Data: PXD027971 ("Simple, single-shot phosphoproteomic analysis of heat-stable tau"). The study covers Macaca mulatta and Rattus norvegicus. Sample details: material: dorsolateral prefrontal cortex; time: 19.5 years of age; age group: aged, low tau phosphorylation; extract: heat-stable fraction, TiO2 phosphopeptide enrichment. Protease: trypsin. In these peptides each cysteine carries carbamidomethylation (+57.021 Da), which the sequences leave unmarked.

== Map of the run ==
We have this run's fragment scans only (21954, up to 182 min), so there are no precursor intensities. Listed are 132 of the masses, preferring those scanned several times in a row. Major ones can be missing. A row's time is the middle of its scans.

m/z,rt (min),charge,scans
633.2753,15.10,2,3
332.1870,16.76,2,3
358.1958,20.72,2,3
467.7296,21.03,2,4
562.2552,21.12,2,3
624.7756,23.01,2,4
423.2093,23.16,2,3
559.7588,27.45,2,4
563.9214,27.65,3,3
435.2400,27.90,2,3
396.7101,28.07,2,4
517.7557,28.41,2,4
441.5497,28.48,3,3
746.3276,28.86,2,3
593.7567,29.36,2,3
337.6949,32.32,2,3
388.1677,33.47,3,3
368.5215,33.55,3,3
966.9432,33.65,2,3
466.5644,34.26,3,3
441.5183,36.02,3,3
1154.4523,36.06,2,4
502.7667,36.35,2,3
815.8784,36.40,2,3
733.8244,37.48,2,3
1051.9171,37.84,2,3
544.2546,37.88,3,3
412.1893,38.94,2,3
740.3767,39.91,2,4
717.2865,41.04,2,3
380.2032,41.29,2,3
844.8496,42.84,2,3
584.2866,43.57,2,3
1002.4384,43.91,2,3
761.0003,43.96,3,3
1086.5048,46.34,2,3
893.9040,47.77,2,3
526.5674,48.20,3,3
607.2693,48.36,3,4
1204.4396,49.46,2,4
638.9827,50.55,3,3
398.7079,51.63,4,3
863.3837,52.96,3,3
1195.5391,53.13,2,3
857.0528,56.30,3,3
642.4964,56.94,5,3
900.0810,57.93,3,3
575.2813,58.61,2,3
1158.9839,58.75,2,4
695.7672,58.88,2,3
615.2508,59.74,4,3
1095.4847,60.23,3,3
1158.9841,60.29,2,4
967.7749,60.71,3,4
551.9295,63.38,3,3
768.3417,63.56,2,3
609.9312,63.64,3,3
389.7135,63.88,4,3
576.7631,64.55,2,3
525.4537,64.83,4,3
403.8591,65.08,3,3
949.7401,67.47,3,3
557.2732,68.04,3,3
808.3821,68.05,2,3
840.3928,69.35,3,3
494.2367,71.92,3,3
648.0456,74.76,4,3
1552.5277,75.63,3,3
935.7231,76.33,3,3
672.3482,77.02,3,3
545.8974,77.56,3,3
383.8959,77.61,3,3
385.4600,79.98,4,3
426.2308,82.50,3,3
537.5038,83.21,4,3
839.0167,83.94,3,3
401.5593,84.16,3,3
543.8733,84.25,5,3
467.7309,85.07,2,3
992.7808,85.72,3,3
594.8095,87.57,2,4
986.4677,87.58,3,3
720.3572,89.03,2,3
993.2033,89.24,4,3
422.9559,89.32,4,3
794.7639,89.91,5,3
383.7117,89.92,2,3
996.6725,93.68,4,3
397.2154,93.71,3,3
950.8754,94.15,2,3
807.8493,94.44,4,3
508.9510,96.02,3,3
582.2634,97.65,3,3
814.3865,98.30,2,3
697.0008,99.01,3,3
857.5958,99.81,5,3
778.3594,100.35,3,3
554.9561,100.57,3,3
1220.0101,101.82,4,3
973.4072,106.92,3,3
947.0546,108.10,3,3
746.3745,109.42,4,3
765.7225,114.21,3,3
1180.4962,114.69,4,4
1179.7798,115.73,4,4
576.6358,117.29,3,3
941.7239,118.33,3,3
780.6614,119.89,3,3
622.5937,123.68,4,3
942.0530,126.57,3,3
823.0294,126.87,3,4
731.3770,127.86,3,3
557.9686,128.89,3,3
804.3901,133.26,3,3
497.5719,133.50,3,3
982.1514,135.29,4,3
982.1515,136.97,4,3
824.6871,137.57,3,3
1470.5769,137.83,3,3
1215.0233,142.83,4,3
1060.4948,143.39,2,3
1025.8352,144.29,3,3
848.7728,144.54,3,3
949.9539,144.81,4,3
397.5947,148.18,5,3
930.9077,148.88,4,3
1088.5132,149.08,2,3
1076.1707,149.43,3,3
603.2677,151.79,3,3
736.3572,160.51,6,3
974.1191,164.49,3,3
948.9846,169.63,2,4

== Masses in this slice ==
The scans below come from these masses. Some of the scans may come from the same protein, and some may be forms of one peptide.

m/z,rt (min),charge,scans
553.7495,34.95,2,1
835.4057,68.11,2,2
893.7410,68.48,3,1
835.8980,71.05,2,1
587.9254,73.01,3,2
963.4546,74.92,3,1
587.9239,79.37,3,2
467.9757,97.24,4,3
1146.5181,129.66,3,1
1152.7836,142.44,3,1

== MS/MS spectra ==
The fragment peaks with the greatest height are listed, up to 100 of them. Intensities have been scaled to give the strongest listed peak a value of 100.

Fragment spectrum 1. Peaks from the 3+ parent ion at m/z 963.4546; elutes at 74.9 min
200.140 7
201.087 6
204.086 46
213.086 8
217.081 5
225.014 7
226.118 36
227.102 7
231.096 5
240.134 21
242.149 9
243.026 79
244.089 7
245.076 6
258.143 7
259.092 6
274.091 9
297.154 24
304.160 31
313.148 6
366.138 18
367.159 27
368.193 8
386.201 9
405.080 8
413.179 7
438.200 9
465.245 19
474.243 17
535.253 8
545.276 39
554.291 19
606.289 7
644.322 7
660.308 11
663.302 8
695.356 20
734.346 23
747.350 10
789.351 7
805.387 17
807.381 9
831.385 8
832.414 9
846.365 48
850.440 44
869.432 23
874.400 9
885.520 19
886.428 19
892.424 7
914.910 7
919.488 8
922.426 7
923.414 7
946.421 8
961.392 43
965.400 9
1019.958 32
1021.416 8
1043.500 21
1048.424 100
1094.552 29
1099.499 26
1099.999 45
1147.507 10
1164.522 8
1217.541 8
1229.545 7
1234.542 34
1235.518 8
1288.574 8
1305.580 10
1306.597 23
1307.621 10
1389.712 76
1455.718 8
Ions assigned: y(6) = 474.243, y(7) = 545.276, y(8) = 660.308, y(9) = 789.351, y(10) = 846.365, y(11) = 961.392, y(12) = 1048.424, y(13) = 1147.507, y(14) = 1234.542, y(15) = 1305.580, y(23)²⁺ = 1019.958, b(3) = 258.143, b(4) = 386.201, b(6) = 554.291, b(9) = 850.440, b(16) = 1455.718, b(3)-H2O = 240.134, b(4)-H2O = 368.193, b(5)-H2O = 465.245, internal QPA = 297.154, internal PPGD = 367.159, internal PGDPA = 438.200, internal PPGDPA = 535.253
Candidate peptides:
* GSLQPAPAQPPGDPAAQASVSN(deam)GEDAGGGAGR (prob. 90%)
Source protein: Ubiquitin domain-containing protein UBFD1 (UBFD1, H9FX70)

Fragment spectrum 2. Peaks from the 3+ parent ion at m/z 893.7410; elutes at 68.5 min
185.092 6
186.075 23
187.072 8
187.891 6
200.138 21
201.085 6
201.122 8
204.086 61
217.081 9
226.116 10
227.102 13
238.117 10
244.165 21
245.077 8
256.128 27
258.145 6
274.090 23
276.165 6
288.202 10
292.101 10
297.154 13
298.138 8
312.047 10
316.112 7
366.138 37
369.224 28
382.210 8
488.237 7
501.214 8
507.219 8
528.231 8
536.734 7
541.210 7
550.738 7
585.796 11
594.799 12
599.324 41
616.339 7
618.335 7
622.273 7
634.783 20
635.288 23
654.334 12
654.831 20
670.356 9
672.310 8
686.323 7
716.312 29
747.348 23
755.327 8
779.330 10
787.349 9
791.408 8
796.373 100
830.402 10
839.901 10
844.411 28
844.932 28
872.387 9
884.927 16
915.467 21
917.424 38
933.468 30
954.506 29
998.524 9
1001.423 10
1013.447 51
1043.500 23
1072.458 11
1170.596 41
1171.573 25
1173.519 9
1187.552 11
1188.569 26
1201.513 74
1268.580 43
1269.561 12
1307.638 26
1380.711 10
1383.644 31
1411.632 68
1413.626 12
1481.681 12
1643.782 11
Ions assigned: y(2) = 244.165, y(6) = 716.312, y(7) = 787.349, y(9) = 1013.447, y(9)²⁺ = 507.219, y(10)²⁺ = 550.738, y(12) = 1268.580, y(12)²⁺ = 634.783, y(16)²⁺ = 839.901, b(6) = 686.323, b(8) = 872.387, b(9) = 1001.423, b(9)²⁺ = 501.214, b(10) = 1072.458, b(10)²⁺ = 536.734, b(11) = 1201.513, b(13) = 1411.632, y(6)-H3PO4 = 618.335, y(9)-H3PO4 = 915.467, y(12)-H3PO4 = 1170.596, y(12)-H3PO4²⁺ = 585.796, y(14)-H3PO4 = 1380.711, b(10)-NH3²⁺ = 528.231, a(11) = 1173.519, a(13) = 1383.644, internal PAS-H2O = 238.117, internal PAS = 256.128, internal AEP = 298.138, internal GEE = 316.112, y(12)²⁺ M+1 = 635.288
Candidate peptides:
* ARQDSQGEEAEPLPASPEAPAHS(ph)PK (prob. 90%)
Source protein: Protein dispatched homolog 2 (DISP2, F7E6M7)

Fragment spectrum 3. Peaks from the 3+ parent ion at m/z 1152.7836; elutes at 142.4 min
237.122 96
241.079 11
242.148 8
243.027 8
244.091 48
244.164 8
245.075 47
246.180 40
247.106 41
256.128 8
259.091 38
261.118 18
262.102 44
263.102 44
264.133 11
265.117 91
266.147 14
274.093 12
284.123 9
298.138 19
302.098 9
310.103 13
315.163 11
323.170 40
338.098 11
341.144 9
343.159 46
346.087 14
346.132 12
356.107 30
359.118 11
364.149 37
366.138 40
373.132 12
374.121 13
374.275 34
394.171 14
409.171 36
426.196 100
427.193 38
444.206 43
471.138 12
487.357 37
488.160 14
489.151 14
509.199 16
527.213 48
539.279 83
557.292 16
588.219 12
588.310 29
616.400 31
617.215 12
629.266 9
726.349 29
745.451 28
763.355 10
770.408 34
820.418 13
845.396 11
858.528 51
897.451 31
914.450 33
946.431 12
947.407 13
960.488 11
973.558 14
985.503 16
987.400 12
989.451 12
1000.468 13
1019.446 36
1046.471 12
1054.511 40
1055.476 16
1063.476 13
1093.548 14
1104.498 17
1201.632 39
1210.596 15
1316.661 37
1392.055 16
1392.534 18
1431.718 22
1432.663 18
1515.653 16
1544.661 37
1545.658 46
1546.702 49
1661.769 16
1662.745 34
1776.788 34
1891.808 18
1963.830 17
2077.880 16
Ions assigned: y(2) = 246.180, y(3) = 374.275, y(4) = 487.357, y(5) = 616.400, y(6) = 745.451, y(7) = 858.528, y(8) = 973.558, y(10) = 1201.632, y(11) = 1316.661, y(12) = 1431.718, y(13) = 1546.702, y(14) = 1661.769, y(15) = 1776.788, y(16) = 1891.808, y(18) = 2077.880, b(2) = 265.117, b(4) = 527.213, b(2)-H2O = 247.106, b(3)-H2O = 394.171, b(4)-H2O = 509.199, a(2) = 237.122, internal DDA = 302.098, internal NDL = 343.159, internal DDD = 346.087, internal EED-H2O = 356.107, internal TFD = 364.149, internal EED = 374.121
Candidate peptides:
* YTFDFSEEEDDDADDDDDDNNDLEELKVK with an M+1 precursor (prob. 85%)
* YTFDFSEEEDDDADDDDDDNN(deam)DLEELKVK (prob. 10%)
* YTFDFSEEEDDDADDDDDDN(deam)NDLEELKVK (prob. 5%)
Source protein: DNA topoisomerase 2 (TOP2B, F7E563)

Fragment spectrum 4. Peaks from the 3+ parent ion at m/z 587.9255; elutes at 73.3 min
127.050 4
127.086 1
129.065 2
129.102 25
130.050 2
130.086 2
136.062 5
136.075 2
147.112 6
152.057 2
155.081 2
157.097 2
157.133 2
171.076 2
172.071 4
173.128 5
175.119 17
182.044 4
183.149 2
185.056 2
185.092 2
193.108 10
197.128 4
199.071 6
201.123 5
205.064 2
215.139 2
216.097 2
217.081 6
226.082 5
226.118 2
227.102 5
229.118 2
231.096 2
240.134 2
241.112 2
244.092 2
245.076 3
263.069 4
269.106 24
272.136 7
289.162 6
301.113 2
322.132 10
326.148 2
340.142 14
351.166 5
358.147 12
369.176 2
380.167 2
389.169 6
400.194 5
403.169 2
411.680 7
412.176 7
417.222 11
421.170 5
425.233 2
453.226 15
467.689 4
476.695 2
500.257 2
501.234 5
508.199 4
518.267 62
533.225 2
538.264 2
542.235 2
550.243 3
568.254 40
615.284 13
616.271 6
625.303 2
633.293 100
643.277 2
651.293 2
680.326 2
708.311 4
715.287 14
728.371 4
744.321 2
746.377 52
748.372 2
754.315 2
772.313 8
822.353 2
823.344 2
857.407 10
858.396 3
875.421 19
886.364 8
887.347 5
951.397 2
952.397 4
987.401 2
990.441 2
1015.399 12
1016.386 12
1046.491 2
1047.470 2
Ions assigned: y(1) = 175.119, y(2) = 289.162, y(3) = 417.222, y(4) = 518.267, y(5) = 633.293, y(6) = 746.377, y(7) = 875.421, y(9) = 1046.491, b(2) = 269.106, b(3) = 340.142, b(4) = 453.226, b(5) = 568.254, b(6) = 715.287, b(6)²⁺ = 358.147, b(7) = 772.313, b(8) = 886.364, b(9) = 1015.399, b(9)²⁺ = 508.199, y(2)-NH3 = 272.136, y(3)-NH3 = 400.194, y(4)-H2O = 500.257, y(4)-NH3 = 501.234, y(5)-H2O = 615.284, y(5)-NH3 = 616.271, y(6)-H2O = 728.371, y(7)-H2O = 857.407, y(7)-NH3 = 858.396, b(3)-H2O = 322.132, b(5)-H2O = 550.243, b(6)-CH4SO = 651.293, b(7)-CH4SO = 708.311, b(8)-CH4SO = 822.353, b(9)-CH4SO = 951.397, a(2) = 241.112, a(4) = 425.233, a(7) = 744.321, a(9) = 987.401, internal GN = 172.071, internal DT-H2O = 199.071, internal LD-CO = 201.123, internal M(ox)G = 205.064, internal NE-CO = 216.097, internal DT = 217.081, internal NE-H2O = 226.082, internal LD = 229.118, internal NE = 244.092, internal DM(ox) = 263.069, internal GNE = 301.113, b(9)-CH4SO M+1 = 952.397
Candidate peptides:
* HMALDM(ox)GNEIDTQNR with an M+1 precursor (prob. 65%)
* HMALDM(ox)GN(deam)EIDTQNR (prob. 20%)
Source protein: Synaptosomal-associated protein 25 (SNAP25, P60877)

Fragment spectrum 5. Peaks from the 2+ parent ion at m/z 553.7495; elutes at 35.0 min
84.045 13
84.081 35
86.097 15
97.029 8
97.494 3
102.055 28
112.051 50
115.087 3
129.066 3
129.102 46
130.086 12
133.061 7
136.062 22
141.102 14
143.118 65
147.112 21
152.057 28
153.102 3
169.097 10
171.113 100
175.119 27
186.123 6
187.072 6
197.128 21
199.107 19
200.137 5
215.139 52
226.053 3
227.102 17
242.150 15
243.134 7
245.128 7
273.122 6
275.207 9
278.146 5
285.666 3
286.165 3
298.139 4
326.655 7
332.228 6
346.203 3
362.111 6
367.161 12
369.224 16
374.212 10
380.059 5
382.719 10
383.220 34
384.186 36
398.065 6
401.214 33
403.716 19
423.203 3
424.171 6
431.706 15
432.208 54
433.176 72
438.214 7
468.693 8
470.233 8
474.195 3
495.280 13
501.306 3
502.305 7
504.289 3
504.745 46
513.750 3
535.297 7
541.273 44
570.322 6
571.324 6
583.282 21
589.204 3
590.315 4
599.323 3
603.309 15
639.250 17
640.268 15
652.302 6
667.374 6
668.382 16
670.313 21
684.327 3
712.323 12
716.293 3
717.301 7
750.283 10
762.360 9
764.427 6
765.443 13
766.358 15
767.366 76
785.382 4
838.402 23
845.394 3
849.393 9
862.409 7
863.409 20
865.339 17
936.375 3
Ions assigned: y(1) = 175.119, y(3) = 401.214, y(5) = 639.250, y(7) = 865.339, y(7)²⁺ = 433.176, y(8) = 936.375, y(8)²⁺ = 468.693, b(2) = 171.113, b(3) = 242.150, y(3)-NH3 = 384.186, y(4)-H3PO4 = 470.233, y(5)-H3PO4 = 541.273, y(6)-H3PO4 = 670.313, y(6)-H2O = 750.283, y(7)-H3PO4 = 767.366, y(7)-H2O²⁺ = 424.171, y(8)-H3PO4 = 838.402, b(2)-H2O = 153.102, a(2) = 143.118, internal APE = 298.139, immonium E-H2O = 84.045, immonium E = 102.055
Candidate peptides:
* AVAPEAS(ph)PER (prob. 99%)
Source protein: Protein dispatched homolog 2 (DISP2, F7E6M7)

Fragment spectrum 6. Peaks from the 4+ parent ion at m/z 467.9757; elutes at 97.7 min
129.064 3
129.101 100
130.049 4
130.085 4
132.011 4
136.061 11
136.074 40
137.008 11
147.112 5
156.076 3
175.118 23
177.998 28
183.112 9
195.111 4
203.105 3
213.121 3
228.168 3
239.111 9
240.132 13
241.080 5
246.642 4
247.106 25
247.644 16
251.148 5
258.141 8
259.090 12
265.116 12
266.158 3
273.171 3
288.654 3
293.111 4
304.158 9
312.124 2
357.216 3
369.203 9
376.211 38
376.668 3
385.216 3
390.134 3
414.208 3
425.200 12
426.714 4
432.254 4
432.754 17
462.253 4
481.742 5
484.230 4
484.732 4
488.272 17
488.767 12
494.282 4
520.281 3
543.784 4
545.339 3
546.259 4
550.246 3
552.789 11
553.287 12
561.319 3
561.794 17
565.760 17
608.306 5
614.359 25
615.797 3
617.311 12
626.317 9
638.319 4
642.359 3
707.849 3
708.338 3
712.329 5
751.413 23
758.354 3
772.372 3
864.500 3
Ions assigned: y(1) = 175.118, y(2) = 304.158, y(3) = 432.254, y(4) = 545.339, y(4)²⁺ = 273.171, y(5) = 712.329, y(6)²⁺ = 425.200, y(7)²⁺ = 481.742, y(8)²⁺ = 546.259, b(2) = 228.168, b(3) = 357.216, b(4) = 520.281, y(5)-H3PO4 = 614.359, y(6)-H3PO4 = 751.413, y(6)-H3PO4²⁺ = 376.211, y(7)-H3PO4 = 864.500, y(7)-H3PO4²⁺ = 432.754, y(9)-H3PO4²⁺ = 561.794, y(10)-H3PO4²⁺ = 626.317, y(11)-H3PO4²⁺ = 707.849, y(12)-H3PO4²⁺ = 772.372, internal KEYE = 550.246, immonium Y = 136.074
Candidate peptides:
* VKEYEEEIHS(ph)LKER (prob. 99%)
Source protein: Ras GTPase-activating protein SynGAP (SYNGAP1, I2CYX4)

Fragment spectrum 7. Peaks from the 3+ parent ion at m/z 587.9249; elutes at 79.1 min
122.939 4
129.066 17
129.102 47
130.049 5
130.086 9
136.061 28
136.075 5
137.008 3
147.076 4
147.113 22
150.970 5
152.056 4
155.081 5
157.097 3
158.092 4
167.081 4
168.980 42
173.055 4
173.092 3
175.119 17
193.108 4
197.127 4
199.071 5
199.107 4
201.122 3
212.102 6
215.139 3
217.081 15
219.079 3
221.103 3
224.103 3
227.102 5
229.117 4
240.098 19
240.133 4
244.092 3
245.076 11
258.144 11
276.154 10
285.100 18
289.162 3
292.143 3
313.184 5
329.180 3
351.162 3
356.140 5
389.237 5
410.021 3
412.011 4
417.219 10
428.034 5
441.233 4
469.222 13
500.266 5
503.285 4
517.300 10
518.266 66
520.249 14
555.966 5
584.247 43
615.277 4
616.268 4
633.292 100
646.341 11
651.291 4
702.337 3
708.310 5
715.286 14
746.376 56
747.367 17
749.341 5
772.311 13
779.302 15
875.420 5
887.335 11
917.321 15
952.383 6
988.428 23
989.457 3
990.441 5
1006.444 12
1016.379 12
Ions assigned: y(1) = 175.119, y(2) = 289.162, y(3) = 417.219, y(4) = 518.266, y(5) = 633.292, y(6) = 746.376, y(7) = 875.420, y(8) = 990.441, b(2) = 285.100, b(3) = 356.140, b(4) = 469.222, b(5) = 584.247, b(6) = 715.286, b(7) = 772.311, b(8) = 887.335, b(9) = 1016.379, y(1)-NH3 = 158.092, y(5)-H2O = 615.277, y(5)-NH3 = 616.268, b(2)-CH4SO = 221.103, b(5)-CH4SO = 520.249, b(6)-CH4SO = 651.291, b(7)-CH4SO = 708.310, b(9)-CH4SO = 952.383, internal GN(deam) = 173.055, internal DT-H2O = 199.071, internal LD-CO = 201.122, internal DT = 217.081, internal M(ox)A = 219.079, internal LD = 229.117, internal N(deam)E = 245.076
Candidate peptides:
* HM(ox)ALDMGN(deam)EIDTQNR (prob. 90%)
* H(ox)MALDMGN(deam)EIDTQNR (prob. 10%)
Source protein: Synaptosomal-associated protein 25 (SNAP25, P60877)

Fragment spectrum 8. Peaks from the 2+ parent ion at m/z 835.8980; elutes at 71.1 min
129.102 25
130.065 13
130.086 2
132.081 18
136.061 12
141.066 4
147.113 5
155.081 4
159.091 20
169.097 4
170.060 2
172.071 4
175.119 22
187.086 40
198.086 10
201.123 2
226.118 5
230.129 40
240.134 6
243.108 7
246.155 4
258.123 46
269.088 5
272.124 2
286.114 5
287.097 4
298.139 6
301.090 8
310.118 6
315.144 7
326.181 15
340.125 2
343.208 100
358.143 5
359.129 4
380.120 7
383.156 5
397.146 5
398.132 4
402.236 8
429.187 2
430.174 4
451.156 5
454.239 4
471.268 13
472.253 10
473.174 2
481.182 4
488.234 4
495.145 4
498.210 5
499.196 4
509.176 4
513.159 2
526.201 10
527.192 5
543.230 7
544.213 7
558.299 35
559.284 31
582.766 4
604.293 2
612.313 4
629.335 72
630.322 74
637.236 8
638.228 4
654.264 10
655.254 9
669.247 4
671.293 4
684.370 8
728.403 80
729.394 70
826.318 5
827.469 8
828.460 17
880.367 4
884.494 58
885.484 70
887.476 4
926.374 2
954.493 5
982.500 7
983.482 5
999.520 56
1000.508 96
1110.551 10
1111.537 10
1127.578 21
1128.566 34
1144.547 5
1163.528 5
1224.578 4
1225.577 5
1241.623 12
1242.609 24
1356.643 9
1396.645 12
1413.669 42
Ions assigned: y(1) = 175.119, y(2) = 246.155, y(3) = 343.208, y(4) = 471.268, y(5) = 558.299, y(6) = 629.335, y(7) = 728.403, y(8) = 827.469, y(9) = 884.494, y(10) = 999.520, y(11) = 1128.566, y(12) = 1242.609, y(13) = 1356.643, y(14) = 1413.669, b(2) = 258.123, b(3) = 315.144, b(4) = 429.187, b(5) = 543.230, y(3)-NH3 = 326.181, y(4)-NH3 = 454.239, y(6)-NH3 = 612.313, y(10)-NH3 = 982.500, y(11)-H2O = 1110.551, y(11)-NH3 = 1111.537, y(12)-NH3 = 1225.577, y(14)-NH3 = 1396.645, b(5)-NH3 = 526.201, b(6)-H2O = 654.264, a(2) = 230.129, internal PA = 169.097, internal GN = 172.071, internal QP = 226.118, internal DGV = 272.124, internal GNN = 286.114, immonium W = 159.091
Candidate peptides:
* AWGNNQ(deam)DGVVASQPAR (prob. 30%)
* AWGNN(deam)QDGVVASQPAR (prob. 20%)
* AWGNNQDGVVASQ(deam)PAR (prob. 10%)
Source protein: Synaptosomal-associated protein 25 (SNAP25, P60877), if the peptide is right

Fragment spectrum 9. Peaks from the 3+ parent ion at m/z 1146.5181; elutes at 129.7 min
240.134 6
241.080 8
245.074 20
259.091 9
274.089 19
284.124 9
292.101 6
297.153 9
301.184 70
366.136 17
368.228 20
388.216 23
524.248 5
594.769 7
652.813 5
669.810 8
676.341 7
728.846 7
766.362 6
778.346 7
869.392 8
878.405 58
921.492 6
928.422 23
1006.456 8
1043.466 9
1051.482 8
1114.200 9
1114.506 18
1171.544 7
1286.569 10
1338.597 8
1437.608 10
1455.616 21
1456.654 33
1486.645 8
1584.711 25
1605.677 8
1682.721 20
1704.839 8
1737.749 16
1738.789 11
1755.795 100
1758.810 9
Ions assigned: y(3) = 301.184, y(4) = 388.216, y(8) = 928.422, y(9) = 1043.466, y(10) = 1171.544, y(11) = 1286.569, y(13)²⁺ = 728.846, y(16) = 1755.795, y(16)²⁺ = 878.405, y(27)²⁺ = 1486.645, y(29)²⁺ = 1605.677, b(6) = 676.341, b(9) = 1006.456, b(15) = 1682.721, y(16)-NH3 = 1738.789, y(16)-H2O²⁺ = 869.392, y(20)-H2O²⁺ = 1114.506, b(4)-H3PO4 = 368.228, b(13)-H3PO4 = 1338.597, b(13)-H3PO4²⁺ = 669.810, internal ED = 245.074
Candidate peptides:
* VKAS(ph)PITNDGEDEFVPSDGLDKDEYTFSPGK (prob. 90%)
Source protein: DNA topoisomerase 2 (TOP2B, F7E563)

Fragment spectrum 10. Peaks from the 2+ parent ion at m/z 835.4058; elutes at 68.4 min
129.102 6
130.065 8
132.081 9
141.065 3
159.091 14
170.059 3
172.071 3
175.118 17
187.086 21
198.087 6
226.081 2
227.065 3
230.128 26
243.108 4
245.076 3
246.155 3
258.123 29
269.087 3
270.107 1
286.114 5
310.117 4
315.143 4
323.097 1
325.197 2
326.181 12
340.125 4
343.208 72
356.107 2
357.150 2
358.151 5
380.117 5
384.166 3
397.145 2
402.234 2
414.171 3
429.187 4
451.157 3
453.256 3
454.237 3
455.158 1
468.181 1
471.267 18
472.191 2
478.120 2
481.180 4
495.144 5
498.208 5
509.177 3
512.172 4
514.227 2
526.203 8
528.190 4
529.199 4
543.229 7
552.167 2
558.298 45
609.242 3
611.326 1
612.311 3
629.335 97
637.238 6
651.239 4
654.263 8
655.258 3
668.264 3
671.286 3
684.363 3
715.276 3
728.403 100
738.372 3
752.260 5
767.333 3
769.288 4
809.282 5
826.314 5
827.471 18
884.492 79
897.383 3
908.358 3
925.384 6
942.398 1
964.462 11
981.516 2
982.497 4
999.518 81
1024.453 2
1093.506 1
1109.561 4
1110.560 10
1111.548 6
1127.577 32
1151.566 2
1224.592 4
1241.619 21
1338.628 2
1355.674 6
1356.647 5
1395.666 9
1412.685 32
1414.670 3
Ions assigned: y(1) = 175.118, y(2) = 246.155, y(3) = 343.208, y(4) = 471.267, y(5) = 558.298, y(6) = 629.335, y(7) = 728.403, y(8) = 827.471, y(9) = 884.492, y(10) = 999.518, y(11) = 1127.577, y(12) = 1241.619, y(13) = 1355.674, y(14) = 1412.685, b(2) = 258.123, b(3) = 315.143, b(4) = 429.187, b(5) = 543.229, b(6) = 671.286, b(9) = 942.398, y(3)-H2O = 325.197, y(3)-NH3 = 326.181, y(4)-H2O = 453.256, y(4)-NH3 = 454.237, y(6)-H2O = 611.326, y(6)-NH3 = 612.311, y(10)-H2O = 981.516, y(10)-NH3 = 982.497, y(11)-H2O = 1109.561, y(11)-NH3 = 1110.560, y(12)-NH3 = 1224.592, y(13)-NH3 = 1338.628, y(14)-NH3 = 1395.666, b(5)-NH3 = 526.203, b(6)-NH3 = 654.263, b(7)-NH3 = 769.288, b(8)-NH3 = 826.314, b(9)-NH3 = 925.384, b(10)-NH3 = 1024.453, a(2) = 230.128, internal GN = 172.071, internal NQ = 243.108, internal GNN = 286.114, internal NNQ = 357.150, internal WGN = 358.151, internal GNNQ = 414.171, internal WGNN = 472.191, immonium W = 159.091
Candidate peptides:
* AWGNNQDGVVASQPAR (prob. 98%)
Source protein: Synaptosomal-associated protein 25 (SNAP25, P60877)

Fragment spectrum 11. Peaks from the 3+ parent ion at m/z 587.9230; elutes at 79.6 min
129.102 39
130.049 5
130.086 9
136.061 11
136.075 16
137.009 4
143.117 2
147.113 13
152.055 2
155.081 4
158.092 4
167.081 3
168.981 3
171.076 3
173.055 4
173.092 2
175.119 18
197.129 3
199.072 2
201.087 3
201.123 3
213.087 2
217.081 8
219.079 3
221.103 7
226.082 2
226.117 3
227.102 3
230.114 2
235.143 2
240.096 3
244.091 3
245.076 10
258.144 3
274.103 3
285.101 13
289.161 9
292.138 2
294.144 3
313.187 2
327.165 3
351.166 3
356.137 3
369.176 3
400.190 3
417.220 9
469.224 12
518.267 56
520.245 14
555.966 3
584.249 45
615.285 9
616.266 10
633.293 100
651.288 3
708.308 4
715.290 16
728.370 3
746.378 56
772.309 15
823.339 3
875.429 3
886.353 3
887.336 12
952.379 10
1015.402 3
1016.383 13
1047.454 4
The same precursor as scan 7. Shared peaks include scan 7's b(9), y(1), y(2), y(3), y(4), y(5), y(6) and y(7).
Ions assigned: y(1) = 175.119, y(2) = 289.161, y(3) = 417.220, y(4) = 518.267, y(5) = 633.293, y(6) = 746.378, y(7) = 875.429, b(2) = 285.101, b(3) = 356.137, b(4) = 469.224, b(5) = 584.249, b(6) = 715.290, b(7) = 772.309, b(8) = 887.336, b(9) = 1016.383, y(1)-NH3 = 158.092, y(3)-NH3 = 400.190, y(5)-H2O = 615.285, y(5)-NH3 = 616.266, y(6)-H2O = 728.370, b(2)-CH4SO = 221.103, b(3)-CH4SO = 292.138, b(6)-CH4SO = 651.288, b(7)-CH4SO = 708.308, b(8)-CH4SO = 823.339, b(9)-CH4SO = 952.379, internal GN(deam) = 173.055, internal DT-H2O = 199.072, internal DT = 217.081, internal M(ox)A = 219.079, internal TQ = 230.114, internal N(deam)E = 245.076
Candidate peptides:
* HM(ox)ALDMGN(deam)EIDTQNR (prob. 90%)
* H(ox)MALDMGN(deam)EIDTQNR (prob. 5%)
Source protein: Synaptosomal-associated protein 25 (SNAP25, P60877)

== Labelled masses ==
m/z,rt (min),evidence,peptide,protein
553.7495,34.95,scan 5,AVAPEAS(ph)PER,DISP2
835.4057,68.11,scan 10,AWGNNQDGVVASQPAR,SNAP25
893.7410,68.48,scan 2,ARQDSQGEEAEPLPASPEAPAHS(ph)PK,DISP2
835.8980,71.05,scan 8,AWGNNQ(deam)DGVVASQPAR (only a guess),"SNAP25, if the peptide is right"
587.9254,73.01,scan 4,HMALDM(ox)GNEIDTQNR with an M+1 precursor (uncertain),SNAP25
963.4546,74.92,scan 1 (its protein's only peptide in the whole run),GSLQPAPAQPPGDPAAQASVSN(deam)GEDAGGGAGR,UBFD1 (rests on one peptide)
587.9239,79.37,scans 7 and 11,HM(ox)ALDMGN(deam)EIDTQNR (site uncertain),SNAP25
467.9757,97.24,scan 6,VKEYEEEIHS(ph)LKER,SYNGAP1
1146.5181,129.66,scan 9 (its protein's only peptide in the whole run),VKAS(ph)PITNDGEDEFVPSDGLDKDEYTFSPGK,TOP2B (rests on one peptide)
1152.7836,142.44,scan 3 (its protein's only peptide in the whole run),YTFDFSEEEDDDADDDDDDNNDLEELKVK with an M+1 precursor,TOP2B (rests on one peptide)

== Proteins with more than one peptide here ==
- Scans 2 and 5: 2 peptides of Protein dispatched homolog 2 (DISP2, F7E6M7). These scans cover residues 45-54 and 1248-1272 of its 1401 residues.
- Scans 3 and 9: 2 peptides of DNA topoisomerase 2 (TOP2B, F7E563). These scans cover residues 1365-1422 of its 1621 residues.
- Scans 4, 7, 10 and 11: 2 peptides of Synaptosomal-associated protein 25 (SNAP25, P60877). These scans cover residues 104-119 and 162-176 of its 206 residues. Scan 8 may belong here too.